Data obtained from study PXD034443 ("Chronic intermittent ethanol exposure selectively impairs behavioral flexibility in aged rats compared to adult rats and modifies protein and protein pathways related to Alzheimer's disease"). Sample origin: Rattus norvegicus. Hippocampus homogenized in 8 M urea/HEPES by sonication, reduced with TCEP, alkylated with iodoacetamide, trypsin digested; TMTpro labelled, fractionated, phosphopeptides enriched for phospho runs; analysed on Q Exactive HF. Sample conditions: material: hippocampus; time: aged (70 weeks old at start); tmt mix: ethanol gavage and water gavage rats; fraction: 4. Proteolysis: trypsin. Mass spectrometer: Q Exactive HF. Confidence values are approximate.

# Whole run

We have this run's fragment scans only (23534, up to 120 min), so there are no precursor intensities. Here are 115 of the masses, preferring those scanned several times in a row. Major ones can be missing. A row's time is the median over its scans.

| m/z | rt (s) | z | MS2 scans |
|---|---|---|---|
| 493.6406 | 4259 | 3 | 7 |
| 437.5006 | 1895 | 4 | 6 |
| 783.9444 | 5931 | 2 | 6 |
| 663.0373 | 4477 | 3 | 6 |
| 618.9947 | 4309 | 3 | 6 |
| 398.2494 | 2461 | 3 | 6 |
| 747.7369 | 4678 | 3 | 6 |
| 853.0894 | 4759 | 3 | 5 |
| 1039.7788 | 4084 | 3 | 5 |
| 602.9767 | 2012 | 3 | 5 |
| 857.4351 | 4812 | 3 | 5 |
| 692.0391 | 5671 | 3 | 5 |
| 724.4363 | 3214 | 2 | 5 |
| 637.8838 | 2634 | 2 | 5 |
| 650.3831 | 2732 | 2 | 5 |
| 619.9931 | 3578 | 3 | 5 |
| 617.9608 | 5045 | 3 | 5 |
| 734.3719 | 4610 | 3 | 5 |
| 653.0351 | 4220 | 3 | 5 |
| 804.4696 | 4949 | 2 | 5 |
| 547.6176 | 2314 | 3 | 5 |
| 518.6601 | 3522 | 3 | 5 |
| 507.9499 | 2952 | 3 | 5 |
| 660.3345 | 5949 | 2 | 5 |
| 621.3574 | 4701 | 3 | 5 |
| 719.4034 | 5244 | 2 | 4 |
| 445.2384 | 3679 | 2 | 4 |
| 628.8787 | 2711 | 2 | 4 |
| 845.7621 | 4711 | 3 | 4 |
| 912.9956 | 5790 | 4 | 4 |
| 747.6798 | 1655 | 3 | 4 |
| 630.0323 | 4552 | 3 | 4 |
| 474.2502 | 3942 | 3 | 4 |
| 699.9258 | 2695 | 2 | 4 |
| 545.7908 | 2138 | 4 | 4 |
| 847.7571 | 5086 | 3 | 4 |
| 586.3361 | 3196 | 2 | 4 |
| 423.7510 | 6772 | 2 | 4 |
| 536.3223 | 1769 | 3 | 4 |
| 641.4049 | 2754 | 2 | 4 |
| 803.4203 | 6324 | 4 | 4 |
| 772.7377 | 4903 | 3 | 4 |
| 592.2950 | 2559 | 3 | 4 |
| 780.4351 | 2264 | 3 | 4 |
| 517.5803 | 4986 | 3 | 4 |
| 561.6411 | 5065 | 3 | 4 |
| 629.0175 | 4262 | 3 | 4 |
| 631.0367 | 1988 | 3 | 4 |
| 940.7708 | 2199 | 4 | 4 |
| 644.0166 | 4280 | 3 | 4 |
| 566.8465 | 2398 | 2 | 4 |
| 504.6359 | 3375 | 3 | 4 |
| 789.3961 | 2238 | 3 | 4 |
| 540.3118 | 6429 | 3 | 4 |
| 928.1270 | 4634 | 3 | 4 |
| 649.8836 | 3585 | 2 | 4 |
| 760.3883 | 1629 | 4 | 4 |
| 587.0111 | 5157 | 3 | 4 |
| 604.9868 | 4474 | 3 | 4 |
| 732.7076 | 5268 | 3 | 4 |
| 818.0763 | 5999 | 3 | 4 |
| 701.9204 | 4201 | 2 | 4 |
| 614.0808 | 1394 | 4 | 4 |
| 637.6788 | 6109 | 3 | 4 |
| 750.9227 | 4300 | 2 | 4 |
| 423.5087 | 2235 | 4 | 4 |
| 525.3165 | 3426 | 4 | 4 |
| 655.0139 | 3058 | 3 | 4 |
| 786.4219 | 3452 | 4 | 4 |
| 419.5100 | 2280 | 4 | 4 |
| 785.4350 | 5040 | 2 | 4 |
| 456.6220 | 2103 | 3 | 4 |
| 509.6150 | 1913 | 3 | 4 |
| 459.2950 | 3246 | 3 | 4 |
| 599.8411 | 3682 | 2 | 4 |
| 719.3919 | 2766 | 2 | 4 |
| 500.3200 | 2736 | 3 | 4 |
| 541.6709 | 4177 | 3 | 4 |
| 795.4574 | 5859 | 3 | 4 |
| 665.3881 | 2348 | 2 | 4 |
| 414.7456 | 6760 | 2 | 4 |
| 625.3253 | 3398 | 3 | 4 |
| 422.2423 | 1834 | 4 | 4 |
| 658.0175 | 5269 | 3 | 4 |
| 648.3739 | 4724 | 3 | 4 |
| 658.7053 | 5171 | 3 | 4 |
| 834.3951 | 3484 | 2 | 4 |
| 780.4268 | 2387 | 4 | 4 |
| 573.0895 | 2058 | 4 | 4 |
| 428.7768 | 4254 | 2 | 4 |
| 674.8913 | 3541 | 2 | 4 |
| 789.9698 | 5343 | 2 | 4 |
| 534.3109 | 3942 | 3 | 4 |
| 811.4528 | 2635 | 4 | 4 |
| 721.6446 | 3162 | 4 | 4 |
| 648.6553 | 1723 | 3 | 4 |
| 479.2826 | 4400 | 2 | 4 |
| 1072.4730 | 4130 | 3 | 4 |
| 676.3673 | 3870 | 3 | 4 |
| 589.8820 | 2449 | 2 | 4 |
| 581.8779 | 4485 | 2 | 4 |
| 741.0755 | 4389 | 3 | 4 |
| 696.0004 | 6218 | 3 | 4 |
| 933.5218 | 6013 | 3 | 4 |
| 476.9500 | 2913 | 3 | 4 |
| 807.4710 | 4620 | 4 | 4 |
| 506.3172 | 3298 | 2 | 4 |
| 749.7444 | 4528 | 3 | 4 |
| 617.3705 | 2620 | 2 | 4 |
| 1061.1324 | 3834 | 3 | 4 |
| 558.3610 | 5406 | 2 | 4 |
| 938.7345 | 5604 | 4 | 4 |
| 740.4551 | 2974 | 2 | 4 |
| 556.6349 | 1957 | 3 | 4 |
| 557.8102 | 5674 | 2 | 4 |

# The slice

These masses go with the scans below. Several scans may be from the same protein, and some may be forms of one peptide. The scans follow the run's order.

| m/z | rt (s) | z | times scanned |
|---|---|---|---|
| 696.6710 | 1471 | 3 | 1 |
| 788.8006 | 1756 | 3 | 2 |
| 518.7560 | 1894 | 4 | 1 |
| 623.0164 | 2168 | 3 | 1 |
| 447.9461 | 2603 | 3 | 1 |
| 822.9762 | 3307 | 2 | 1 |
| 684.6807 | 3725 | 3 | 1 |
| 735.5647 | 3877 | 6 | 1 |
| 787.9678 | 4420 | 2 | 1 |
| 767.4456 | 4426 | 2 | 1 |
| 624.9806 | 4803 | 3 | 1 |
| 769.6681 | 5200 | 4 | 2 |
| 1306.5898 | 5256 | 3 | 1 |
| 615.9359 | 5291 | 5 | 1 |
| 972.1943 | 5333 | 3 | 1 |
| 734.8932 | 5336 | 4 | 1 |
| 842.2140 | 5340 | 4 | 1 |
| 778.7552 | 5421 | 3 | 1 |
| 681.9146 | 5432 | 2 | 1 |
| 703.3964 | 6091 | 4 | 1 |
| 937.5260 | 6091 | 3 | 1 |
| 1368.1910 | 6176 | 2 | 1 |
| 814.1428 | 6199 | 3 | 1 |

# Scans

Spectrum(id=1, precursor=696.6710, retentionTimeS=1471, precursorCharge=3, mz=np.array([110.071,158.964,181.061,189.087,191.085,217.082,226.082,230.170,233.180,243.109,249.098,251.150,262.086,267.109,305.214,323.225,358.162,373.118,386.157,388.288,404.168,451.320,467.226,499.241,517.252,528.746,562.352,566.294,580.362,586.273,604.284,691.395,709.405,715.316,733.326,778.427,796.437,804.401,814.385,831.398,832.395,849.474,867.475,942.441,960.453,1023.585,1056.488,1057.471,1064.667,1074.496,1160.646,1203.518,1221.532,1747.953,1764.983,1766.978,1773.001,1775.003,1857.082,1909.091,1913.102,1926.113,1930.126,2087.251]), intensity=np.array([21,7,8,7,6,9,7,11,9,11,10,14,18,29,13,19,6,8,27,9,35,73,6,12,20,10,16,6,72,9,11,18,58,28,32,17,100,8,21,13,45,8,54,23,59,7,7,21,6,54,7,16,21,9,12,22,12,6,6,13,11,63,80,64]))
Labelled peaks: [(451.320, "y1 +K[TMTpro]"), (580.362, "y2 +E"), (709.405, "y3 +E"), (796.437, "y4 +S"), (867.475, "y5 +A"), (267.109, "b2 +EH"), (404.168, "b3 +H"), (517.252, "b4 +L"), (604.284, "b5 +S"), (733.326, "b6 +E"), (832.395, "b7 +V"), (960.453, "b8 +Q"), (1074.496, "b9 +N"), (1221.532, "b10 +M[Oxidation]"), (562.352, "y2-H2O"), (691.395, "y3-H2O"), (778.427, "y4-H2O"), (249.098, "b2-H2O"), (386.157, "b3-H2O"), (499.241, "b4-H2O"), (586.273, "b5-H2O"), (715.316, "b6-H2O"), (358.162, "b6-H2O^2"), (814.385, "b7-H2O"), (942.441, "b8-H2O"), (1056.488, "b9-H2O"), (1057.471, "b9-NH3"), (528.746, "b9-H2O^2"), (1203.518, "b10-H2O"), (804.401, "a7"), (189.087, "internal SE-CO"), (217.082, "internal SE"), (243.109, "internal QN"), (251.150, "internal HL"), (262.086, "internal NM[Oxidation]"), (467.226, "internal HLSE"), (110.071, "immonium H"), (305.214, "intact tag")]
Best candidate: EHHLSEVQNM[Oxidation]ASEEK[TMTpro]
Conf.: 99%
Source protein: Isocitrate dehydrogenase [NAD] subunit beta, mitochondrial (Idh3B, Q68FX0)

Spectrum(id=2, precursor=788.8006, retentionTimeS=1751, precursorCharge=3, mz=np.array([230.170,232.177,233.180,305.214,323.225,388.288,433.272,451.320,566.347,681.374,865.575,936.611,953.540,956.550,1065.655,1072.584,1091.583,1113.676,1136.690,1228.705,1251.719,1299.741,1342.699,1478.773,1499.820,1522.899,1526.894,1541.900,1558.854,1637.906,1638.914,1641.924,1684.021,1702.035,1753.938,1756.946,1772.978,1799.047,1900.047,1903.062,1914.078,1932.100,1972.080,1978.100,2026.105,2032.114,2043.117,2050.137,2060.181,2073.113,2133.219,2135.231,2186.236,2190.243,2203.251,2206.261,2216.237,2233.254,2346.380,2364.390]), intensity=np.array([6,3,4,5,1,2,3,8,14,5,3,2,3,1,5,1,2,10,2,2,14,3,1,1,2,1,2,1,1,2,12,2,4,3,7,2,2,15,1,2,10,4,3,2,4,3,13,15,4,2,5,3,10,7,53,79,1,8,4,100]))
Labelled peaks: [(451.320, "y1 +K[TMTpro]"), (566.347, "y2 +D"), (681.374, "y3 +N[Deamidated]"), (1113.676, "y4 +K[TMTpro]"), (1228.705, "y5 +D"), (1299.741, "y6 +A"), (1499.820, "y8 +AE"), (433.272, "b1 +[TMTpro]-Q"), (865.575, "b2 +K[TMTpro]"), (936.611, "b3 +A"), (1065.655, "b4 +E"), (1136.690, "b5 +A"), (1251.719, "b6 +D"), (1684.021, "b7 +K[TMTpro]"), (1799.047, "b8 +N[Deamidated]"), (1914.078, "b9 +D"), (2364.390, "prec"), (305.214, "intact tag")]
Best candidate: [TMTpro]-QK[TMTpro]AEADK[TMTpro]N[Deamidated]DK[TMTpro]
Conf.: 99%
Source protein: Heat shock protein HSP 90-alpha (Hsp90aa1, P82995) (or a close relative)

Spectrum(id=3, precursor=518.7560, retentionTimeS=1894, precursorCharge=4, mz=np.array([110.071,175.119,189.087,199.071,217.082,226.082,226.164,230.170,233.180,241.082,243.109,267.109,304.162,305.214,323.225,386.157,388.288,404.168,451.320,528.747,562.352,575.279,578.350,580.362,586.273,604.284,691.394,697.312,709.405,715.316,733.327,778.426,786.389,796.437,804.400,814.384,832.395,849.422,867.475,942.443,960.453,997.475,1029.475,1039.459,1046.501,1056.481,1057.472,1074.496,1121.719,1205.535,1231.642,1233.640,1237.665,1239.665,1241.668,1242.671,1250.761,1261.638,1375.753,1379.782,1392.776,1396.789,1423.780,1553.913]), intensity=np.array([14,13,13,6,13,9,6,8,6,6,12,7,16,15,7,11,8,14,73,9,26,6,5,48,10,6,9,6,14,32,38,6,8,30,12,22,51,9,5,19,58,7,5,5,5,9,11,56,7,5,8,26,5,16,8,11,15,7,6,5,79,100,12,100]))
Relative to scan 1, this peptide measures about 16.00 Da lighter. Recurring here: scan 1's b7, b8, b9, y1, y2, y3, y4 and y5. Shifted by that mass: scan 1's b10 to 1205.535.
Labelled peaks: [(451.320, "y1 +K[TMTpro]"), (226.164, "y1^2"), (580.362, "y2 +E"), (709.405, "y3 +E"), (796.437, "y4 +S"), (867.475, "y5 +A"), (267.109, "b2 +EH"), (404.168, "b3 +H"), (604.284, "b5 +LS"), (733.327, "b6 +E"), (832.395, "b7 +V"), (960.453, "b8 +Q"), (1074.496, "b9 +N"), (1205.535, "b10 +M"), (562.352, "y2-H2O"), (691.394, "y3-H2O"), (778.426, "y4-H2O"), (386.157, "b3-H2O"), (586.273, "b5-H2O"), (715.316, "b6-H2O"), (814.384, "b7-H2O"), (942.443, "b8-H2O"), (1056.481, "b9-H2O"), (1057.472, "b9-NH3"), (528.747, "b9-H2O^2"), (804.400, "a7"), (1046.501, "a9"), (189.087, "internal SE-CO"), (199.071, "internal SE-H2O"), (217.082, "internal SE"), (243.109, "internal QN"), (110.071, "immonium H"), (305.214, "intact tag")]
Best candidate: EHHLSEVQNMASEEK[TMTpro]
Conf.: 99%
Source protein: Isocitrate dehydrogenase [NAD] subunit beta, mitochondrial (Idh3B, Q68FX0)

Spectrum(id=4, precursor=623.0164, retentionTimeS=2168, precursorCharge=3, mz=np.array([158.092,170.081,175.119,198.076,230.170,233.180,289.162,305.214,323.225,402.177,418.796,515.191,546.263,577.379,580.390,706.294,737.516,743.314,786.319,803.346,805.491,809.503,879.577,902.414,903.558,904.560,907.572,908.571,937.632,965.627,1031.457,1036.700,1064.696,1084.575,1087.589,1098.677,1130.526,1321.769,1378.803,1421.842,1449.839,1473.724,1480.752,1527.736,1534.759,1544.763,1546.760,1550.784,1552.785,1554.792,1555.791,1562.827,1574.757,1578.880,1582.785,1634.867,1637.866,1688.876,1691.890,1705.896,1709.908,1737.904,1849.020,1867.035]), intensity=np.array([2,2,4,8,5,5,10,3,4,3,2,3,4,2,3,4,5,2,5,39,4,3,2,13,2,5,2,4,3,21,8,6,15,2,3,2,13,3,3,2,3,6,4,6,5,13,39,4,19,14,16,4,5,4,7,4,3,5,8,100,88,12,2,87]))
Labelled peaks: [(175.119, "y1 +R"), (289.162, "y3 +GG"), (546.263, "y6 +GAE"), (706.294, "y7 +C[Carbamidomethyl]"), (803.346, "y8 +P"), (402.177, "y8^2"), (902.414, "y9 +V"), (1031.457, "y10 +E"), (1130.526, "y11 +V"), (737.516, "b1 +[TMTpro]-K[TMTpro]"), (418.796, "b2^2 +V"), (965.627, "b3 +E"), (1064.696, "b4 +V"), (1321.769, "b6 +PC[Carbamidomethyl]"), (1378.803, "b7 +G"), (1449.839, "b8 +A"), (1578.880, "b9 +E"), (158.092, "y1-NH3"), (786.319, "y8-NH3"), (937.632, "a3"), (1036.700, "a4"), (1421.842, "a8"), (1867.035, "prec"), (515.191, "internal PC[Carbamidomethyl]GAE"), (305.214, "intact tag")]
Best candidate: [TMTpro]-K[TMTpro]VEVPC[Carbamidomethyl]GAEGGR
Conf.: 99%
Source protein: Coiled-coil domain containing 177 (Ccdc177, D4A8V2)

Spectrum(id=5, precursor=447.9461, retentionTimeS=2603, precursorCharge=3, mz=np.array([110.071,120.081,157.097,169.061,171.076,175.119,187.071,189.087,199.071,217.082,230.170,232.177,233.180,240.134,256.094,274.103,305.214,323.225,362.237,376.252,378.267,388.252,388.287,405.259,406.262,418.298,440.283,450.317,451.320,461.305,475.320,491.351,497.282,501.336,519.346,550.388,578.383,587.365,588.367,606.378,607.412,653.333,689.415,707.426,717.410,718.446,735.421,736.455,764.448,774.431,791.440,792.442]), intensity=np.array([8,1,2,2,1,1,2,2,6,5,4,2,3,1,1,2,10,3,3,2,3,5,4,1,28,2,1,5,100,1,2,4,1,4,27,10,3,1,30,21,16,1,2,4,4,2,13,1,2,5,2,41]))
Labelled peaks: [(451.320, "y1 +K[TMTpro]"), (550.388, "y2 +V"), (607.412, "y3 +G"), (736.455, "y4 +E"), (406.262, "b1 +[TMTpro]-T"), (519.346, "b2 +L"), (606.378, "b3 +S"), (735.421, "b4 +E"), (792.442, "b5 +G"), (718.446, "y4-H2O"), (501.336, "b2-H2O"), (588.367, "b3-H2O"), (717.410, "b4-H2O"), (774.431, "b5-H2O"), (378.267, "a1"), (491.351, "a2"), (578.383, "a3"), (707.426, "a4"), (764.448, "a5"), (157.097, "internal GV"), (169.061, "internal EG-H2O"), (187.071, "internal EG"), (189.087, "internal SE-CO"), (199.071, "internal SE-H2O"), (217.082, "internal SE"), (256.094, "internal SEG-H2O"), (274.103, "internal SEG"), (305.214, "intact tag")]
Best candidate: [TMTpro]-TLSEGVK[TMTpro]
Conf.: 99%
Source protein: ATP-binding cassette, subfamily A (ABC1), member 8a (Abca8a, D3ZCF8)

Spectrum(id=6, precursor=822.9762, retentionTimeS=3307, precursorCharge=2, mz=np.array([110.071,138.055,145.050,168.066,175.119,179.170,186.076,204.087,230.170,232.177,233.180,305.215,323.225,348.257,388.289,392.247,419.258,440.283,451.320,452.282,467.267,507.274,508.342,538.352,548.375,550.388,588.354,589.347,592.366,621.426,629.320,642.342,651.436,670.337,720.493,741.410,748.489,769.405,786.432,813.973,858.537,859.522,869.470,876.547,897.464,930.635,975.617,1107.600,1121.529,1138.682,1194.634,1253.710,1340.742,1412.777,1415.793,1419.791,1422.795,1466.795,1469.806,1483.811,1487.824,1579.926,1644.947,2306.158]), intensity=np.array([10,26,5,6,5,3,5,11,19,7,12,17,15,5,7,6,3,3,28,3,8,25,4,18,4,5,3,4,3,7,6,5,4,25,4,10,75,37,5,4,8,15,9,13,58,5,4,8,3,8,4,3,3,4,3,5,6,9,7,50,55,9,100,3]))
Labelled peaks: [(451.320, "y1 +K[TMTpro]"), (538.352, "y2 +S"), (651.436, "y3 +L"), (748.489, "y4 +P"), (876.547, "y5 +Q"), (975.617, "y6 +V"), (1138.682, "y7 +Y"), (1253.710, "y8 +D"), (392.247, "b1 +[TMTpro]-S"), (507.274, "b2 +D"), (670.337, "b3 +Y"), (769.405, "b4 +V"), (897.464, "b5 +Q"), (1107.600, "b7 +PL"), (1194.634, "b8 +S"), (858.537, "y5-H2O"), (859.522, "y5-NH3"), (642.342, "a3"), (741.410, "a4"), (869.470, "a5"), (813.973, "prec-H2O^2"), (1644.947, "prec"), (305.215, "intact tag")]
Best candidate: [TMTpro]-SDYVQPLSK[TMTpro]
Conf.: 99%
Source protein: LanC-like protein 3 (Lancl3, D3ZG98)

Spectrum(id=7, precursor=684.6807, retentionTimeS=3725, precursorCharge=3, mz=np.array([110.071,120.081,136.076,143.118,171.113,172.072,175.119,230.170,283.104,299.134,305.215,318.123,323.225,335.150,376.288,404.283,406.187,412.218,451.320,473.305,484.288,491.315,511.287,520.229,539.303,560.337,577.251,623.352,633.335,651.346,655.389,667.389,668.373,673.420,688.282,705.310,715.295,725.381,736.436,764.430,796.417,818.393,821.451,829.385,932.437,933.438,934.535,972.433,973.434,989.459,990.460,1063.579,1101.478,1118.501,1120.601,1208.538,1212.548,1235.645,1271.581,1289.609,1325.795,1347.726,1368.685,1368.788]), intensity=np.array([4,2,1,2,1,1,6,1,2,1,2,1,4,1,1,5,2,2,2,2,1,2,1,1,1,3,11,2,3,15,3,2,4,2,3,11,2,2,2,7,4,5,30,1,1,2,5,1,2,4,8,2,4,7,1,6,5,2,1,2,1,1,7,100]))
Labelled peaks: [(175.119, "y1 +R"), (335.150, "y2 +C[Carbamidomethyl]"), (406.187, "y3 +A"), (520.229, "y4 +N"), (577.251, "y5 +G"), (705.310, "y6 +Q"), (818.393, "y7 +L"), (932.437, "y8 +N"), (989.459, "y9 +G"), (1118.501, "y10 +E"), (404.283, "b1 +[TMTpro]-V"), (491.315, "b2 +S"), (651.346, "b3 +C[Carbamidomethyl]"), (764.430, "b4 +L"), (821.451, "b5 +G"), (934.535, "b6 +L"), (1063.579, "b7 +E"), (1120.601, "b8 +G"), (1347.726, "b10 +NL"), (318.123, "y2-NH3"), (688.282, "y6-NH3"), (972.433, "y9-NH3"), (1101.478, "y10-NH3"), (1271.581, "y12-NH3"), (473.305, "b2-H2O"), (633.335, "b3-H2O"), (376.288, "a1"), (623.352, "a3"), (736.436, "a4"), (143.118, "internal LG-CO"), (171.113, "internal LG"), (172.072, "internal GN"), (305.215, "intact tag")]
Best candidate: [TMTpro]-VSC[Carbamidomethyl]LGLEGNLQGNAC[Carbamidomethyl]R
Conf.: 99%
Source protein: Rho guanine nucleotide exchange factor 25 (Arhgef25, A6HQT2)

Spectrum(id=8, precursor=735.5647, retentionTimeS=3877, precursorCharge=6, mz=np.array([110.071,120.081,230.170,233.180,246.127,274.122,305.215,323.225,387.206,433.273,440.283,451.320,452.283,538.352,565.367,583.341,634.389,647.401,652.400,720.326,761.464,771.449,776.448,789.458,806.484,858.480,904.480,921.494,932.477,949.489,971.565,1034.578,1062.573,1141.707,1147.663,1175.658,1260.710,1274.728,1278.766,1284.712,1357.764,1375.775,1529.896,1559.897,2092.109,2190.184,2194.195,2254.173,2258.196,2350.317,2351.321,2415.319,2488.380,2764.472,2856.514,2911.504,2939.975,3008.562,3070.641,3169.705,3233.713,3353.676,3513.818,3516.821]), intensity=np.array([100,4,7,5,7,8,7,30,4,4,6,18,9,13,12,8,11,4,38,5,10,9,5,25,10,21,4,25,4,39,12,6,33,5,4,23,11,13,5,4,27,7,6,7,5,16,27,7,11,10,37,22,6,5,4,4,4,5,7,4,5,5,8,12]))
Labelled peaks: no ion series assigned
Best candidate: unknown

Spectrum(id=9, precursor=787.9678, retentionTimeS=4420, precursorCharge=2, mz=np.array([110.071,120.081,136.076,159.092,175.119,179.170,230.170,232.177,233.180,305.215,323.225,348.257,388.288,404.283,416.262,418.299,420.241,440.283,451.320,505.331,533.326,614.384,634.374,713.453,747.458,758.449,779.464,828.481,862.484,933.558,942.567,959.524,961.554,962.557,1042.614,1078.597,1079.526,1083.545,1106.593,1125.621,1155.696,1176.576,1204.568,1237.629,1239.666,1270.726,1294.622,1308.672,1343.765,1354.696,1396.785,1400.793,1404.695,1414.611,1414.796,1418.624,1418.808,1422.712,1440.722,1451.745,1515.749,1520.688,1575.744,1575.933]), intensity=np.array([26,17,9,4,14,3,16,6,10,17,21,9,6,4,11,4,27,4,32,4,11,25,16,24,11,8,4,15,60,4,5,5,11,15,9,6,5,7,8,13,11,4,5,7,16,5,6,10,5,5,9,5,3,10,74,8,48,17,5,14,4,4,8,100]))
Labelled peaks: [(451.320, "y1 +K[TMTpro]"), (614.384, "y2 +Y"), (713.453, "y3 +V"), (828.481, "y4 +D"), (1042.614, "y6 +TL"), (1155.696, "y7 +L"), (420.241, "b1 +[TMTpro]-D"), (533.326, "b2 +L"), (634.374, "b3 +T"), (747.458, "b4 +L"), (862.484, "b5 +D"), (961.554, "b6 +V"), (505.331, "a2"), (933.558, "a6"), (136.076, "immonium Y"), (305.215, "intact tag")]
Best candidate: [TMTpro]-DLTLDVYK[TMTpro]
Conf.: 99%
Source protein: ATP-binding cassette, subfamily A (ABC1), member 8a (Abca8a, D3ZCF8)

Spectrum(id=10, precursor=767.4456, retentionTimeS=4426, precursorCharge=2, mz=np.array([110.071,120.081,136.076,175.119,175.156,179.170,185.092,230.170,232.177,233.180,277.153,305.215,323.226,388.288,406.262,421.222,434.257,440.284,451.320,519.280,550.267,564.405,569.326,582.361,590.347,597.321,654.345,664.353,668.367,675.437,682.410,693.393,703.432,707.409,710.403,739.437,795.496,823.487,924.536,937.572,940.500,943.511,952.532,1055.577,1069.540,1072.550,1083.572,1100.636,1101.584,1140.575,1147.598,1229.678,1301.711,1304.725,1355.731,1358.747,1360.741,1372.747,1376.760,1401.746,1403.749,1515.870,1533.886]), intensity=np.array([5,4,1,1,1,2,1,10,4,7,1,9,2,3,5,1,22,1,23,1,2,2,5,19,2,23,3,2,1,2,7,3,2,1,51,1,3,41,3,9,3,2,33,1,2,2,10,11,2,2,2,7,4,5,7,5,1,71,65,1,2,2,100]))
Labelled peaks: [(451.320, "y1 +K[TMTpro]"), (582.361, "y2 +M"), (937.572, "y5 +LLE"), (1100.636, "y6 +Y"), (434.257, "b1 +[TMTpro]-E"), (597.321, "b2 +Y"), (710.403, "b3 +L"), (823.487, "b4 +L"), (952.532, "b5 +E"), (1083.572, "b6 +M"), (693.393, "y3-H2O"), (406.262, "a1"), (569.326, "a2"), (682.410, "a3"), (795.496, "a4"), (924.536, "a5"), (1055.577, "a6"), (1533.886, "prec"), (277.153, "internal YL"), (519.280, "internal YLLE"), (136.076, "immonium Y"), (305.215, "intact tag")]
Best candidate: [TMTpro]-EYLLEMK[TMTpro]
Conf.: 99%
Source protein: ATP-binding cassette, subfamily A (ABC1), member 8a (Abca8a, D3ZCF8)

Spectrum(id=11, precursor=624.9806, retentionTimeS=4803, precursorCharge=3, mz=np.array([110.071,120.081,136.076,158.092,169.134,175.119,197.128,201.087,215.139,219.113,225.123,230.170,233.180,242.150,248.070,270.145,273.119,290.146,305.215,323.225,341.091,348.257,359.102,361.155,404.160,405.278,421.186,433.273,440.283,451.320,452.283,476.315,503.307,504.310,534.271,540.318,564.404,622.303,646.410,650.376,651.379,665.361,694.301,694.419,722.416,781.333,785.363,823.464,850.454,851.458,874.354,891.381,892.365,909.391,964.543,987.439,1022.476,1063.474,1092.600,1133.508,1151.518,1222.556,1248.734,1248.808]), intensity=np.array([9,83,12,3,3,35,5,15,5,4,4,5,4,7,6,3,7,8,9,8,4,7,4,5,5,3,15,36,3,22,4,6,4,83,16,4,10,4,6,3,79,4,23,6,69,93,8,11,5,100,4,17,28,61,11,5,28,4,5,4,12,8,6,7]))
Labelled peaks: [(175.119, "y1 +R"), (290.146, "y2 +D"), (421.186, "y3 +M"), (534.271, "y4 +L"), (694.301, "y5 +C[Carbamidomethyl]"), (781.333, "y6 +S"), (909.391, "y7 +Q"), (1022.476, "y8 +L"), (1151.518, "y9 +E"), (1222.556, "y10 +A"), (433.273, "b1 +[TMTpro]-Q"), (504.310, "b2 +A"), (651.379, "b3 +F"), (722.416, "b4 +A"), (851.458, "b5 +E"), (964.543, "b6 +L"), (1092.600, "b7 +Q"), (158.092, "y1-NH3"), (273.119, "y2-NH3"), (404.160, "y3-NH3"), (891.381, "y7-H2O"), (892.365, "y7-NH3"), (1133.508, "y9-H2O"), (405.278, "a1"), (476.315, "a2"), (694.419, "a4"), (823.464, "a5"), (201.087, "internal AE"), (219.113, "internal AF"), (242.150, "internal LQ"), (248.070, "internal SC[Carbamidomethyl]"), (361.155, "internal SC[Carbamidomethyl]L"), (120.081, "immonium F"), (305.215, "intact tag")]
Best candidate: [TMTpro]-QAFAELQSC[Carbamidomethyl]LMDR
Conf.: 99%
Source protein: Spermatogenesis associated, serine-rich 2 (Spats2, A0A8I6ANK6)

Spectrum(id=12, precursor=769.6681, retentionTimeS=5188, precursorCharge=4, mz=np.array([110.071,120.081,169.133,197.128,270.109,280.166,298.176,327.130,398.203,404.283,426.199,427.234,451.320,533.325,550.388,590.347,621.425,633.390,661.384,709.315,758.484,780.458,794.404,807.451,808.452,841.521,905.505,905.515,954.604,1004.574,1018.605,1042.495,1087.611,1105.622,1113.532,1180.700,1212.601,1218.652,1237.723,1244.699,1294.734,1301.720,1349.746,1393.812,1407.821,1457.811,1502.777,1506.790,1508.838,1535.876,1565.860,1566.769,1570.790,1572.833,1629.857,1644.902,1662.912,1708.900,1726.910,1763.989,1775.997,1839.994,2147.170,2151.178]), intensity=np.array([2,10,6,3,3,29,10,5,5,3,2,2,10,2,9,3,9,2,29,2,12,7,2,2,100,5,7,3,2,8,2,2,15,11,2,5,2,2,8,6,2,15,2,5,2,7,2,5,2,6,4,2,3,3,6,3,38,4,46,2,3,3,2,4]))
Labelled peaks: [(451.320, "y1 +K[TMTpro]"), (550.388, "y2 +V"), (621.425, "y3 +A"), (758.484, "y4 +H"), (905.515, "y5 +M[Oxidation]"), (1018.605, "y6 +L"), (1244.699, "y8 +PE"), (1301.720, "y9 +G"), (1457.811, "y11 +GV"), (1572.833, "y12 +D"), (1629.857, "y13 +G"), (1726.910, "y14 +P"), (1839.994, "y15 +L"), (404.283, "b1 +[TMTpro]-V"), (533.325, "b2 +E"), (590.347, "b3 +G"), (661.384, "b4 +A"), (808.452, "b5 +F"), (905.505, "b6 +P"), (1004.574, "b7 +V"), (1105.622, "b8 +T"), (1349.746, "b10 +ML"), (841.521, "y5-CH4SO"), (954.604, "y6-CH4SO"), (1180.700, "y8-CH4SO"), (1237.723, "y9-CH4SO"), (1393.812, "y11-CH4SO"), (1508.838, "y12-CH4SO"), (1565.860, "y13-CH4SO"), (1662.912, "y14-CH4SO"), (1708.900, "y14-H2O"), (1775.997, "y15-CH4SO"), (1087.611, "b8-H2O"), (1218.652, "b9-H2O"), (633.390, "a4"), (780.458, "a5"), (169.133, "internal PV-CO"), (197.128, "internal PV"), (270.109, "internal PGD"), (280.166, "internal PVT-H2O"), (298.176, "internal PVT"), (327.130, "internal PGDG"), (426.199, "internal PGDGV"), (110.071, "immonium H"), (120.081, "immonium F")]
Best candidate: [TMTpro]-VEGAFPVTMLPGDGVGPELM[Oxidation]HAVK[TMTpro]
Conf.: 99%
Source protein: Isocitrate dehydrogenase [NAD] subunit beta, mitochondrial (Idh3B, Q68FX0)

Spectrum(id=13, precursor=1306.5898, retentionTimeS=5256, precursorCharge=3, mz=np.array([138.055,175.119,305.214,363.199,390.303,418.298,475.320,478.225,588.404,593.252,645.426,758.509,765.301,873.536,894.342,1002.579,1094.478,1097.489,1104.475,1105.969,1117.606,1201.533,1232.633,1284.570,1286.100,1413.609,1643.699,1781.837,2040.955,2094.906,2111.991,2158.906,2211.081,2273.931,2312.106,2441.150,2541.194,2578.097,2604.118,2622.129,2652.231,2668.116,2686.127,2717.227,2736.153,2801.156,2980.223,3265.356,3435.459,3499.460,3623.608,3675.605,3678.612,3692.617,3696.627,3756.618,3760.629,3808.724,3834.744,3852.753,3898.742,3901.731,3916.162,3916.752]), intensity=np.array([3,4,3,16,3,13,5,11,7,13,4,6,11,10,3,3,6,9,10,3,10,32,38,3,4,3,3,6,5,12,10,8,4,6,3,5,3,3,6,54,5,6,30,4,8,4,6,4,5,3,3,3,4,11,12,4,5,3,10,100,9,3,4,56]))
Labelled peaks: [(175.119, "y1 +R"), (363.199, "y3 +TS"), (478.225, "y4 +D"), (593.252, "y5 +D"), (765.301, "y7 +GD"), (894.342, "y8 +E"), (1104.475, "y10 +PL"), (1201.533, "y11 +P"), (2273.931, "y21"), (2686.127, "y25"), (2801.156, "y26 +D"), (418.298, "b1 +[TMTpro]-L"), (475.320, "b2 +G"), (588.404, "b3 +L"), (645.426, "b4 +G"), (758.509, "b5 +I"), (873.536, "b6 +D"), (1002.579, "b7 +E"), (1117.606, "b8 +D"), (1232.633, "b9 +D"), (1781.837, "b14"), (2040.955, "b17 +TSA"), (2111.991, "b18 +A"), (2312.106, "b20 +VT"), (2441.150, "b21 +E"), (2717.227, "b23 +EM[Oxidation]"), (1284.570, "y12-CH4SO"), (1413.609, "y13-CH4SO"), (1643.699, "y15-CH4SO"), (2622.129, "y25-CH4SO"), (2668.116, "y25-H2O"), (390.303, "a1"), (305.214, "intact tag")]
Best candidate: [TMTpro]-LGLGIDEDDPTVDDTSAAVTEEM[Oxidation]PPLEGDDDTSR and a sodium ion in place of a proton (+21.982 Da), position not fixed by the fragments
Conf.: 90%
Source protein: Heat shock protein HSP 90-alpha (Hsp90aa1, P82995)

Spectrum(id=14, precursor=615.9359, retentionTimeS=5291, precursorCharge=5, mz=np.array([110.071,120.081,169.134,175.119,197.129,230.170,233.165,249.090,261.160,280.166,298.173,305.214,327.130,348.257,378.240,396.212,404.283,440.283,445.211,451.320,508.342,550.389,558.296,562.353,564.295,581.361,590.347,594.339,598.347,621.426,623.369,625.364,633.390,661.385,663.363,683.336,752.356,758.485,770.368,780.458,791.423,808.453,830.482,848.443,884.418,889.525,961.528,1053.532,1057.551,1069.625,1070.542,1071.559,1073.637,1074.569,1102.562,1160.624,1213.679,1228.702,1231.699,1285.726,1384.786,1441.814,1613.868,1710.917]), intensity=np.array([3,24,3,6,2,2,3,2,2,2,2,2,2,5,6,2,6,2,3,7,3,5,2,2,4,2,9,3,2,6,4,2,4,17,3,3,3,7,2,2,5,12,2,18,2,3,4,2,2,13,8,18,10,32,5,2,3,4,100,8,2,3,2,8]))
Same neutral mass as scan 12, at another charge, but 2 min later. A modification may sit on another residue here, which would move the fragments between the two sites. Shared peaks include that scan's b1, b3, b4, b5, y1, y2, y3 and y4.
Labelled peaks: [(451.320, "y1 +K[TMTpro]"), (550.389, "y2 +V"), (621.426, "y3 +A"), (758.485, "y4 +H"), (889.525, "y5 +M"), (1228.702, "y8 +PEL"), (1285.726, "y9 +G"), (1384.786, "y10 +V"), (1441.814, "y11 +G"), (1613.868, "y13 +GD"), (1710.917, "y14 +P"), (848.443, "y22^3"), (404.283, "b1 +[TMTpro]-V"), (590.347, "b3 +EG"), (661.385, "b4 +A"), (808.453, "b5 +F"), (562.353, "a3"), (633.390, "a4"), (780.458, "a5"), (327.130, "internal PGDG"), (445.211, "internal PVTM[Oxidation]"), (558.296, "internal PVTM[Oxidation]L"), (110.071, "immonium H"), (120.081, "immonium F"), (305.214, "intact tag")]
Best candidate: [TMTpro]-VEGAFPVTM[Oxidation]LPGDGVGPELMHAVK[TMTpro]
Conf.: 99%
Source protein: Isocitrate dehydrogenase [NAD] subunit beta, mitochondrial (Idh3B, Q68FX0)

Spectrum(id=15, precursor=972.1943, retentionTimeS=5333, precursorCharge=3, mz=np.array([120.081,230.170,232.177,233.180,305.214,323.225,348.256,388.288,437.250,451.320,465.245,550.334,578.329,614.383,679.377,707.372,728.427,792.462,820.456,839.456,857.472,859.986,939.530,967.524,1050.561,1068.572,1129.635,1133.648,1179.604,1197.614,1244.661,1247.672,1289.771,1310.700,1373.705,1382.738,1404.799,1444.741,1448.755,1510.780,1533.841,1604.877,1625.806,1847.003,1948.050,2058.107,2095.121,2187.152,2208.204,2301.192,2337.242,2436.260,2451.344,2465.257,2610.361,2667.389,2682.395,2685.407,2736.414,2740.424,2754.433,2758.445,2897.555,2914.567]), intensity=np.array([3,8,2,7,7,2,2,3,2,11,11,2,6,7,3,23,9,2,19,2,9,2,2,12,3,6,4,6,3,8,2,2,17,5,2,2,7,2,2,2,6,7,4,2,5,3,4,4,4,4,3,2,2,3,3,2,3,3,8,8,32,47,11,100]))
Labelled peaks: [(451.320, "y1 +K[TMTpro]"), (614.383, "y2 +Y"), (728.427, "y3 +N"), (857.472, "y4 +E"), (1289.771, "y5 +K[TMTpro]"), (1404.799, "y6 +D"), (1533.841, "y7 +E"), (1604.877, "y8 +A"), (1847.003, "y10 +EL"), (1948.050, "y11 +T"), (2095.121, "y12 +F"), (2208.204, "y13 +L"), (2337.242, "y14 +E"), (465.245, "b1 +[TMTpro]-C[Carbamidomethyl]"), (578.329, "b2 +L"), (707.372, "b3 +E"), (820.456, "b4 +L"), (967.524, "b5 +F"), (1068.572, "b6 +T"), (1197.614, "b7 +E"), (1310.700, "b8 +L"), (1510.780, "b10 +AE"), (1625.806, "b11 +D"), (2058.107, "b12 +K[TMTpro]"), (2187.152, "b13 +E"), (2301.192, "b14 +N"), (839.456, "y4-H2O"), (1050.561, "b6-H2O"), (1179.604, "b7-H2O"), (437.250, "a1"), (550.334, "a2"), (679.377, "a3"), (792.462, "a4"), (939.530, "a5"), (2914.567, "prec"), (120.081, "immonium F"), (305.214, "intact tag")]
Best candidate: [TMTpro]-C[Carbamidomethyl]LELFTELAEDK[TMTpro]ENYK[TMTpro]
Conf.: 99%
Source protein: Heat shock protein HSP 90-alpha (Hsp90aa1, P82995)

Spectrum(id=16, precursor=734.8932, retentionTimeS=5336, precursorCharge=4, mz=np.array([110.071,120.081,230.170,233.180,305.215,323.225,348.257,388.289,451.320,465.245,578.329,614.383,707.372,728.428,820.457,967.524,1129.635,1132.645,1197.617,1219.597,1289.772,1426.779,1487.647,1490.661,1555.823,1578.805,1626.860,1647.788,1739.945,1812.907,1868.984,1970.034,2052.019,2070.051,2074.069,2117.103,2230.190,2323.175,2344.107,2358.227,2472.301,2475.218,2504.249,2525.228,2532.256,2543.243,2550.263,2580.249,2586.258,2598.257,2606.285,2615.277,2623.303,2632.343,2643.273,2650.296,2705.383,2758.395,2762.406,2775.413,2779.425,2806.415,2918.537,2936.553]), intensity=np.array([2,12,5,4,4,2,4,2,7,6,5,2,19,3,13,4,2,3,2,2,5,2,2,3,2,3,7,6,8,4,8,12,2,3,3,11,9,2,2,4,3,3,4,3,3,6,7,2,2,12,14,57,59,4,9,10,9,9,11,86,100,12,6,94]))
Relative to scan 15, the neutral mass is about 21.98 Da heavier. Shared peaks include scan 15's b3, b4, b5, b7, y1, y2, y3 and y5. Moved by the same mass: that scan's b11 to 1647.788, b14 to 2323.175, y7 to 1555.823, y8 to 1626.860, y10 to 1868.984.
Labelled peaks: [(451.320, "y1 +K[TMTpro]"), (614.383, "y2 +Y"), (728.428, "y3 +N"), (1289.772, "y5 +K[TMTpro]E"), (1555.823, "y7 +E[Cation:Na]D"), (1626.860, "y8 +A"), (1739.945, "y9 +L"), (1868.984, "y10 +E"), (1970.034, "y11 +T"), (2117.103, "y12 +F"), (2230.190, "y13 +L"), (2472.301, "y15 +LE"), (465.245, "b1 +[TMTpro]-C[Carbamidomethyl]"), (578.329, "b2 +L"), (707.372, "b3 +E"), (820.457, "b4 +L"), (967.524, "b5 +F"), (1197.617, "b7 +TE"), (1647.788, "b11"), (2323.175, "b14 +K[TMTpro]EN"), (2936.553, "prec"), (120.081, "immonium F"), (305.215, "intact tag")]
Best candidate: [TMTpro]-C[Carbamidomethyl]LELFTELAEDK[TMTpro]ENYK[TMTpro] and a sodium ion in place of a proton (+21.982 Da), position not fixed by the fragments
Conf.: 90%
Source protein: Heat shock protein HSP 90-alpha (Hsp90aa1, P82995)

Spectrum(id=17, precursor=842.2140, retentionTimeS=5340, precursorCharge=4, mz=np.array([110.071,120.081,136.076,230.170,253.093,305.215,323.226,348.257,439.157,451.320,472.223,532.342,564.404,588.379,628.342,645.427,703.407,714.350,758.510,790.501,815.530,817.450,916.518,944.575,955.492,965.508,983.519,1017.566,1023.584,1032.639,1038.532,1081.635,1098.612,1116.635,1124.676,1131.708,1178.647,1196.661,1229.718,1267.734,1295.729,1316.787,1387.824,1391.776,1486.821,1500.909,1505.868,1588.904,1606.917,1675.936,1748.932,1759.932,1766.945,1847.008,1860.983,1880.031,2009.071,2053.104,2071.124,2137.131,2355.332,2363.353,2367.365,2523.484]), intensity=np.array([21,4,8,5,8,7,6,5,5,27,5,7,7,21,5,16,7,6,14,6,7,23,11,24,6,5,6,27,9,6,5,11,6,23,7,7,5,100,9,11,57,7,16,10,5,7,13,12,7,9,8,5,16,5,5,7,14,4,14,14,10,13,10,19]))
Labelled peaks: [(451.320, "y1 +K[TMTpro]"), (588.379, "y2 +H"), (703.407, "y3 +D"), (817.450, "y4 +N"), (916.518, "y5 +V"), (1017.566, "y6 +T"), (1116.635, "y7 +V"), (1229.718, "y8 +I"), (1486.821, "y10 +EQ"), (1759.932, "y12 +C[Carbamidomethyl]I"), (1860.983, "y13 +T"), (2071.124, "y15 +PL"), (532.342, "b2 +[TMTpro]-NL"), (645.427, "b3 +L"), (758.510, "b4 +L"), (815.530, "b5 +G"), (944.575, "b6 +E"), (1081.635, "b7 +H"), (1196.661, "b8 +D"), (1295.729, "b9 +V"), (1505.868, "b11 +PL"), (1606.917, "b12 +T"), (1766.945, "b13 +C[Carbamidomethyl]"), (1880.031, "b14 +I"), (2009.071, "b15 +E"), (2137.131, "b16 +Q"), (2053.104, "y15-H2O"), (1178.647, "b8-H2O"), (1588.904, "b12-H2O"), (1748.932, "b13-H2O"), (1267.734, "a9"), (253.093, "internal HD"), (439.157, "internal GEHD"), (472.223, "internal PLTC[Carbamidomethyl]"), (714.350, "internal PLTC[Carbamidomethyl]IE"), (110.071, "immonium H"), (305.215, "intact tag")]
Best candidate: [TMTpro]-NLLLGEHDVPLTC[Carbamidomethyl]IEQIVTVNDHK[TMTpro]
Conf.: 99%
Source protein: Myotubularin related protein 10 (Mtmr10, G3V810)

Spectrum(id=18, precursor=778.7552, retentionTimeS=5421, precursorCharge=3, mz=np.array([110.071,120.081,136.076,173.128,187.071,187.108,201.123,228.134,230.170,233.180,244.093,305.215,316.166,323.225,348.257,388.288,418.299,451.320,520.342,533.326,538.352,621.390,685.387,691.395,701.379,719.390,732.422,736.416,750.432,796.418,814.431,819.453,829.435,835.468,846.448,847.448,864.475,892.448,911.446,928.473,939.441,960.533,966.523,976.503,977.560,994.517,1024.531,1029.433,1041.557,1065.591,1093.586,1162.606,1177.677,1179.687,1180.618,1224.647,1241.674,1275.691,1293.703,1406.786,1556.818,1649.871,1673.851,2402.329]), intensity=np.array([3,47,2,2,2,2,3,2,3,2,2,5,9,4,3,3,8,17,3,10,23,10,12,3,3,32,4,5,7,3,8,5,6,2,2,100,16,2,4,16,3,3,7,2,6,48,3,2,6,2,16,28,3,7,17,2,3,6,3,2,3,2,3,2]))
Labelled peaks: [(451.320, "y1 +K[TMTpro]"), (538.352, "y2 +S"), (685.387, "y3 +M[Oxidation]"), (814.431, "y4 +E"), (928.473, "y5 +N"), (1041.557, "y6 +L"), (1241.674, "y8 +SL"), (418.299, "b1 +[TMTpro]-L"), (533.326, "b2 +D"), (719.390, "b4 +GE"), (847.448, "b5 +Q"), (994.517, "b6 +F"), (1093.586, "b7 +V"), (1180.618, "b8 +S"), (1293.703, "b9 +L"), (1406.786, "b10 +L"), (1649.871, "b12 +NE"), (520.342, "y2-H2O"), (621.390, "y3-CH4SO"), (750.432, "y4-CH4SO"), (796.418, "y4-H2O"), (864.475, "y5-CH4SO"), (911.446, "y5-NH3"), (977.560, "y6-CH4SO"), (1024.531, "y6-NH3"), (1177.677, "y8-CH4SO"), (1224.647, "y8-NH3"), (701.379, "b4-H2O"), (829.435, "b5-H2O"), (976.503, "b6-H2O"), (1162.606, "b8-H2O"), (1275.691, "b9-H2O"), (691.395, "a4"), (819.453, "a5"), (966.523, "a6"), (1065.591, "a7"), (173.128, "internal SL-CO"), (187.071, "internal GE"), (187.108, "internal VS"), (201.123, "internal SL"), (228.134, "internal LN"), (244.093, "internal NE"), (120.081, "immonium F"), (305.215, "intact tag")]
Best candidate: [TMTpro]-LDGEQFVSLLNEM[Oxidation]SK[TMTpro]
Conf.: 99%
Source protein: ATP-binding cassette, subfamily A (ABC1), member 8a (Abca8a, D3ZCF8)

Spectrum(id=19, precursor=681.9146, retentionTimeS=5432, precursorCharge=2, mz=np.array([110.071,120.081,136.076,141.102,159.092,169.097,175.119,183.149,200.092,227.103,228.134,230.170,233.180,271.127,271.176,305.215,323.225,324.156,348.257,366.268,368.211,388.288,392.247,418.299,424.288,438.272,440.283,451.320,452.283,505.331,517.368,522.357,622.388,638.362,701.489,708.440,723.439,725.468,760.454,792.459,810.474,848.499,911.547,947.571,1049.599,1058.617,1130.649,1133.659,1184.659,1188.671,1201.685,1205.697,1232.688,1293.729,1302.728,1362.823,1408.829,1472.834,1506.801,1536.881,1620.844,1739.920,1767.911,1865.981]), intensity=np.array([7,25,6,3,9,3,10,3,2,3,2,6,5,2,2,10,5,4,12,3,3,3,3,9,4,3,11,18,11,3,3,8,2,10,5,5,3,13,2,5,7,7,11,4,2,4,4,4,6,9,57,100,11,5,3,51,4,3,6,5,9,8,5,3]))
Labelled peaks: [(175.119, "y1 +R"), (725.468, "y6"), (911.547, "y7 +W"), (452.283, "b1 +[TMTpro]-F"), (638.362, "b2 +W"), (848.499, "b4 +PI"), (947.571, "b5 +V"), (271.176, "y2-NH3"), (708.440, "y6-NH3"), (424.288, "a1"), (1362.823, "prec"), (120.081, "immonium F"), (159.092, "immonium W"), (305.215, "intact tag")]
Best candidate: [TMTpro]-FWPIVQIR
Conf.: 99%
Source protein: Cullin-7 (Cul7, D3ZEF4)

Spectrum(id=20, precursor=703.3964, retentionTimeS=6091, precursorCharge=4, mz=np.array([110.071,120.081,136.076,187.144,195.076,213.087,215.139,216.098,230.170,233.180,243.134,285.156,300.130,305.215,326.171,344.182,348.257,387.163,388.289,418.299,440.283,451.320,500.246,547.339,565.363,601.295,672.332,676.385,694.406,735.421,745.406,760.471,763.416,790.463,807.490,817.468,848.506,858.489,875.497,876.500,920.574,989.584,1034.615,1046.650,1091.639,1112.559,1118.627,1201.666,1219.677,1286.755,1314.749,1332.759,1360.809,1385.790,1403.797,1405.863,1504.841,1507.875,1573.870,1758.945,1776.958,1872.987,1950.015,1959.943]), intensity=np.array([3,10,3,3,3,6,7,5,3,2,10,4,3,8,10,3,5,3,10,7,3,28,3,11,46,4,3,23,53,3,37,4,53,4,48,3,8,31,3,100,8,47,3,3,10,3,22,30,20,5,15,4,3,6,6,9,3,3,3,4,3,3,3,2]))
Labelled peaks: [(451.320, "y1 +K[TMTpro]"), (565.363, "y2 +N"), (694.406, "y3 +E"), (807.490, "y4 +L"), (920.574, "y5 +I"), (1034.615, "y6 +N"), (1091.639, "y7 +G"), (418.299, "b1 +[TMTpro]-L"), (547.339, "b2 +E"), (676.385, "b3 +E"), (763.416, "b4 +S"), (876.500, "b5 +L"), (989.584, "b6 +L"), (1118.627, "b7 +E"), (1219.677, "b8 +T"), (1332.759, "b9 +L"), (1403.797, "b10 +A"), (1504.841, "b11 +T"), (1776.958, "b14 +SQG"), (790.463, "y4-NH3"), (745.406, "b4-H2O"), (858.489, "b5-H2O"), (1201.666, "b8-H2O"), (1314.749, "b9-H2O"), (1385.790, "b10-H2O"), (1573.870, "b12-H2O"), (1758.945, "b14-H2O"), (1872.987, "b15-H2O"), (735.421, "a4"), (848.506, "a5"), (187.144, "internal TL-CO"), (215.139, "internal TL"), (216.098, "internal SQ"), (243.134, "internal LE"), (285.156, "internal GNI"), (300.130, "internal QGN"), (326.171, "internal LET-H2O"), (344.182, "internal LET"), (387.163, "internal SQGN"), (305.215, "intact tag")]
Best candidate: [TMTpro]-LEESLLETLATSQGNILENK[TMTpro]
Conf.: 98%
Source protein: Cytoplasmic dynein 2 heavy chain 1 (Dync2h1, Q9JJ79)

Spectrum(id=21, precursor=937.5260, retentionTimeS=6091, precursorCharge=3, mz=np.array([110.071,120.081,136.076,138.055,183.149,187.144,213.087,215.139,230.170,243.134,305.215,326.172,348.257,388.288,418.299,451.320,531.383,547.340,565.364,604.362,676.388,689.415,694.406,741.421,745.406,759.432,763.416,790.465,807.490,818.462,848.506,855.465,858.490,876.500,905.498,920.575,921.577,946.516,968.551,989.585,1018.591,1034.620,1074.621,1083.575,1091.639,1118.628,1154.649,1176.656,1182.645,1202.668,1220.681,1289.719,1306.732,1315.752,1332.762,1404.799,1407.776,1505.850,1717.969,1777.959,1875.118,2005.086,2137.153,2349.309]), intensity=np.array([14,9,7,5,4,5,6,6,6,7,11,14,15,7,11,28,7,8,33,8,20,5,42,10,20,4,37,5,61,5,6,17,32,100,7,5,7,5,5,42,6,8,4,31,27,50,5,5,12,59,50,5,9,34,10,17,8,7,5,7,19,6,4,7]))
Same neutral mass as scan 20, at another charge and at about the same time. Shared peaks include that scan's b9, y1, y2, y3, y4, y5, y6 and y7.
Labelled peaks: [(451.320, "y1 +K[TMTpro]"), (565.364, "y2 +N"), (694.406, "y3 +E"), (807.490, "y4 +L"), (920.575, "y5 +I"), (1034.620, "y6 +N"), (1091.639, "y7 +G"), (1306.732, "y9 +SQ"), (1407.776, "y10 +T"), (418.299, "b1 +[TMTpro]-L"), (547.340, "b2 +E"), (676.388, "b3 +E"), (763.416, "b4 +S"), (876.500, "b5 +L"), (989.585, "b6 +L"), (1118.628, "b7 +E"), (1332.762, "b9 +TL"), (790.465, "y4-NH3"), (1074.621, "y7-NH3"), (1202.668, "y8-NH3"), (745.406, "b4-H2O"), (858.490, "b5-H2O"), (848.506, "a5"), (187.144, "internal TL-CO"), (215.139, "internal TL"), (243.134, "internal LE"), (305.215, "intact tag")]
Best candidate: [TMTpro]-LEESLLETLATSQGNILENK[TMTpro]
Conf.: 99%
Source protein: Cytoplasmic dynein 2 heavy chain 1 (Dync2h1, Q9JJ79)

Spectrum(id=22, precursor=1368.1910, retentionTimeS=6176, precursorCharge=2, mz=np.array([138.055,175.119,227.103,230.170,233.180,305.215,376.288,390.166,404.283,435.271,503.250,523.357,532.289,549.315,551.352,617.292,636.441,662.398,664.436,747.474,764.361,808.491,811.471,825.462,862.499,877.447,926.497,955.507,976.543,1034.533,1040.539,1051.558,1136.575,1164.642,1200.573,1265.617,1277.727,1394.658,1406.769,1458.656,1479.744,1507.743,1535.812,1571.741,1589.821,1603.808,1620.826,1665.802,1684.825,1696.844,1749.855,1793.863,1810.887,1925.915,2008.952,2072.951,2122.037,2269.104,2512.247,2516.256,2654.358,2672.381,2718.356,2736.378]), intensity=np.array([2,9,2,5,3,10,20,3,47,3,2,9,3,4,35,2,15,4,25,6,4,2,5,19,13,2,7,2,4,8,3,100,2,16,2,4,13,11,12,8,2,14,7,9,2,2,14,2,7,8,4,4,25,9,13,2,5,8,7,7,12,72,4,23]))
Labelled peaks: [(175.119, "y1 +R"), (435.271, "y3 +FI"), (549.315, "y4 +N"), (662.398, "y5 +L"), (825.462, "y6 +Y"), (1051.558, "y8 +PE"), (1164.642, "y9 +I"), (1277.727, "y10 +L"), (1406.769, "y11 +E"), (1535.812, "y12 +E"), (404.283, "b1 +[TMTpro]-V"), (551.352, "b2 +F"), (664.436, "b3 +I"), (811.471, "b4 +M[Oxidation]"), (926.497, "b5 +D"), (1040.539, "b6 +N"), (1200.573, "b7 +C[Carbamidomethyl]"), (1458.656, "b9 +EE"), (1571.741, "b10 +L"), (1684.825, "b11 +I"), (532.289, "y4-NH3"), (1034.533, "y8-NH3"), (747.474, "b4-CH4SO"), (862.499, "b5-CH4SO"), (976.543, "b6-CH4SO"), (1136.575, "b7-CH4SO"), (1265.617, "b8-CH4SO"), (1394.658, "b9-CH4SO"), (1507.743, "b10-CH4SO"), (1620.826, "b11-CH4SO"), (376.288, "a1"), (523.357, "a2"), (636.441, "a3"), (227.103, "internal PE"), (390.166, "internal PEY"), (503.250, "internal IPEY"), (617.292, "internal PEYLN"), (764.361, "internal PEYLNF"), (305.215, "intact tag")]
Best candidate: [TMTpro]-VFIM[Oxidation]DNC[Carbamidomethyl]EELIPEYLNFIR
Conf.: 99%
Source protein: Heat shock protein HSP 90-alpha (Hsp90aa1, P82995)

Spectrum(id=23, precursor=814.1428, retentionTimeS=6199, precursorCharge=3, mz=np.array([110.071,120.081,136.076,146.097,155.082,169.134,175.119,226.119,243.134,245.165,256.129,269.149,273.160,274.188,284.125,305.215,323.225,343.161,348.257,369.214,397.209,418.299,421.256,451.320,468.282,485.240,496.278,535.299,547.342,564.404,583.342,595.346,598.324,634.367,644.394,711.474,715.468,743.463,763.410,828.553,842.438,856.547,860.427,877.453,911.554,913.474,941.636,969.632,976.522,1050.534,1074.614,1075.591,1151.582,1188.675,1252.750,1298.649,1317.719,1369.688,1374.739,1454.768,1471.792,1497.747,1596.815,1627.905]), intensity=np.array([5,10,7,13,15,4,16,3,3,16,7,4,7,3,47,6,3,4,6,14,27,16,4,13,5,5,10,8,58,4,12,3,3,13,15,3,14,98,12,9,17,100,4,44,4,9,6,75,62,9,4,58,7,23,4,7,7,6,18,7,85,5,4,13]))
Labelled peaks: [(175.119, "y1 +R"), (274.188, "y2 +V"), (421.256, "y3 +F"), (535.299, "y4 +N"), (634.367, "y5 +V"), (763.410, "y6 +E"), (877.453, "y7 +N"), (976.522, "y8 +V"), (1075.591, "y9 +V"), (1188.675, "y10 +I"), (1317.719, "y11 +E"), (1374.739, "y12 +G"), (1471.792, "y13 +P"), (418.299, "b1 +[TMTpro]-L"), (547.342, "b2 +E"), (644.394, "b3 +P"), (743.463, "b4 +V"), (856.547, "b5 +L"), (969.632, "b6 +L"), (1252.750, "b9 +PGE"), (860.427, "y7-NH3"), (1454.768, "y13-NH3"), (715.468, "a4"), (828.553, "a5"), (941.636, "a6"), (155.082, "internal PG"), (243.134, "internal EI"), (284.125, "internal PGE"), (343.161, "internal VNE"), (397.209, "internal LPGE"), (496.278, "internal PGEIV"), (595.346, "internal PGEIVV"), (120.081, "immonium F"), (305.215, "intact tag")]
Best candidate: [TMTpro]-LEPVLLPGEIVVNEVNFVR
Conf.: 99%
Source protein: Myotubularin related protein 10 (Mtmr10, G3V810)

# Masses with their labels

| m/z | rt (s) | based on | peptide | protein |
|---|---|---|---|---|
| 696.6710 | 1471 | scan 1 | EHHLSEVQNM[Oxidation]ASEEK[TMTpro] | Idh3B |
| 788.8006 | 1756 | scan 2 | [TMTpro]-QK[TMTpro]AEADK[TMTpro]N[Deamidated]DK[TMTpro] | Hsp90aa1 (or a close relative) |
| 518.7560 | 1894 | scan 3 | EHHLSEVQNMASEEK[TMTpro] | Idh3B |
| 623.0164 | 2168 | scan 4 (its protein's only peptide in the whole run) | [TMTpro]-K[TMTpro]VEVPC[Carbamidomethyl]GAEGGR | Ccdc177 (rests on one peptide) |
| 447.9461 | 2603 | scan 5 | [TMTpro]-TLSEGVK[TMTpro] | Abca8a |
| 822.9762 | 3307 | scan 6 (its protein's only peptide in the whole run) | [TMTpro]-SDYVQPLSK[TMTpro] | Lancl3 (rests on one peptide) |
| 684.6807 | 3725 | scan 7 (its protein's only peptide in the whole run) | [TMTpro]-VSC[Carbamidomethyl]LGLEGNLQGNAC[Carbamidomethyl]R | Arhgef25 (rests on one peptide) |
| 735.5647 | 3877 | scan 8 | not assigned | - |
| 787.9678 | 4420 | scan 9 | [TMTpro]-DLTLDVYK[TMTpro] | Abca8a |
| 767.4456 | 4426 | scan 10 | [TMTpro]-EYLLEMK[TMTpro] | Abca8a |
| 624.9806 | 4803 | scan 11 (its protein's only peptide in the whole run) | [TMTpro]-QAFAELQSC[Carbamidomethyl]LMDR | Spats2 (rests on one peptide) |
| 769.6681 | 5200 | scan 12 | [TMTpro]-VEGAFPVTMLPGDGVGPELM[Oxidation]HAVK[TMTpro] | Idh3B |
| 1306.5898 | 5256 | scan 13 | [TMTpro]-LGLGIDEDDPTVDDTSAAVTEEM[Oxidation]PPLEGDDDTSR and a sodium ion in place of a proton (+21.982 Da), position not fixed by the fragments | Hsp90aa1 |
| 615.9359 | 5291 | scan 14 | [TMTpro]-VEGAFPVTM[Oxidation]LPGDGVGPELMHAVK[TMTpro] | Idh3B |
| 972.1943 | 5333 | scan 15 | [TMTpro]-C[Carbamidomethyl]LELFTELAEDK[TMTpro]ENYK[TMTpro] | Hsp90aa1 |
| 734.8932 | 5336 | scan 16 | [TMTpro]-C[Carbamidomethyl]LELFTELAEDK[TMTpro]ENYK[TMTpro] with a sodium ion in place of a proton (+21.982 Da); the site is not settled | Hsp90aa1 |
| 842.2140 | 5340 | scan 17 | [TMTpro]-NLLLGEHDVPLTC[Carbamidomethyl]IEQIVTVNDHK[TMTpro] | Mtmr10 |
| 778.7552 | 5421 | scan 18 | [TMTpro]-LDGEQFVSLLNEM[Oxidation]SK[TMTpro] | Abca8a |
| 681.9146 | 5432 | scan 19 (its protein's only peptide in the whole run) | [TMTpro]-FWPIVQIR | Cul7 (rests on one peptide) |
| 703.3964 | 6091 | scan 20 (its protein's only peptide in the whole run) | [TMTpro]-LEESLLETLATSQGNILENK[TMTpro] | Dync2h1 (rests on one peptide) |
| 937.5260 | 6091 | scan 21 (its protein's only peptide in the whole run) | [TMTpro]-LEESLLETLATSQGNILENK[TMTpro] | Dync2h1 (rests on one peptide) |
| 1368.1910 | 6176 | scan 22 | [TMTpro]-VFIM[Oxidation]DNC[Carbamidomethyl]EELIPEYLNFIR | Hsp90aa1 |
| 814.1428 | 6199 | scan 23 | [TMTpro]-LEPVLLPGEIVVNEVNFVR | Mtmr10 |

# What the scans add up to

- Scans 1, 3, 12 and 14: 2 peptides of Isocitrate dehydrogenase [NAD] subunit beta, mitochondrial (Idh3B, Q68FX0). These scans cover residues 45-68 and 82-96 of its 385 residues.
- Scans 2, 13, 15, 16 and 22: 4 peptides of Heat shock protein HSP 90-alpha (Hsp90aa1, P82995). These scans cover residues 369-387, 421-436, 649-658 and 695-728 of its 733 residues. 1 of the peptides could also come from a close relative.
- Scans 5, 9, 10 and 18: 4 peptides of ATP-binding cassette, subfamily A (ABC1), member 8a (Abca8a, D3ZCF8). These scans cover residues 507-514, 821-835, 1420-1426 and 1515-1521 of its 1624 residues.
- Scans 17 and 23: 2 peptides of Myotubularin related protein 10 (Mtmr10, G3V810). These scans cover residues 40-58 and 98-121 of its 777 residues.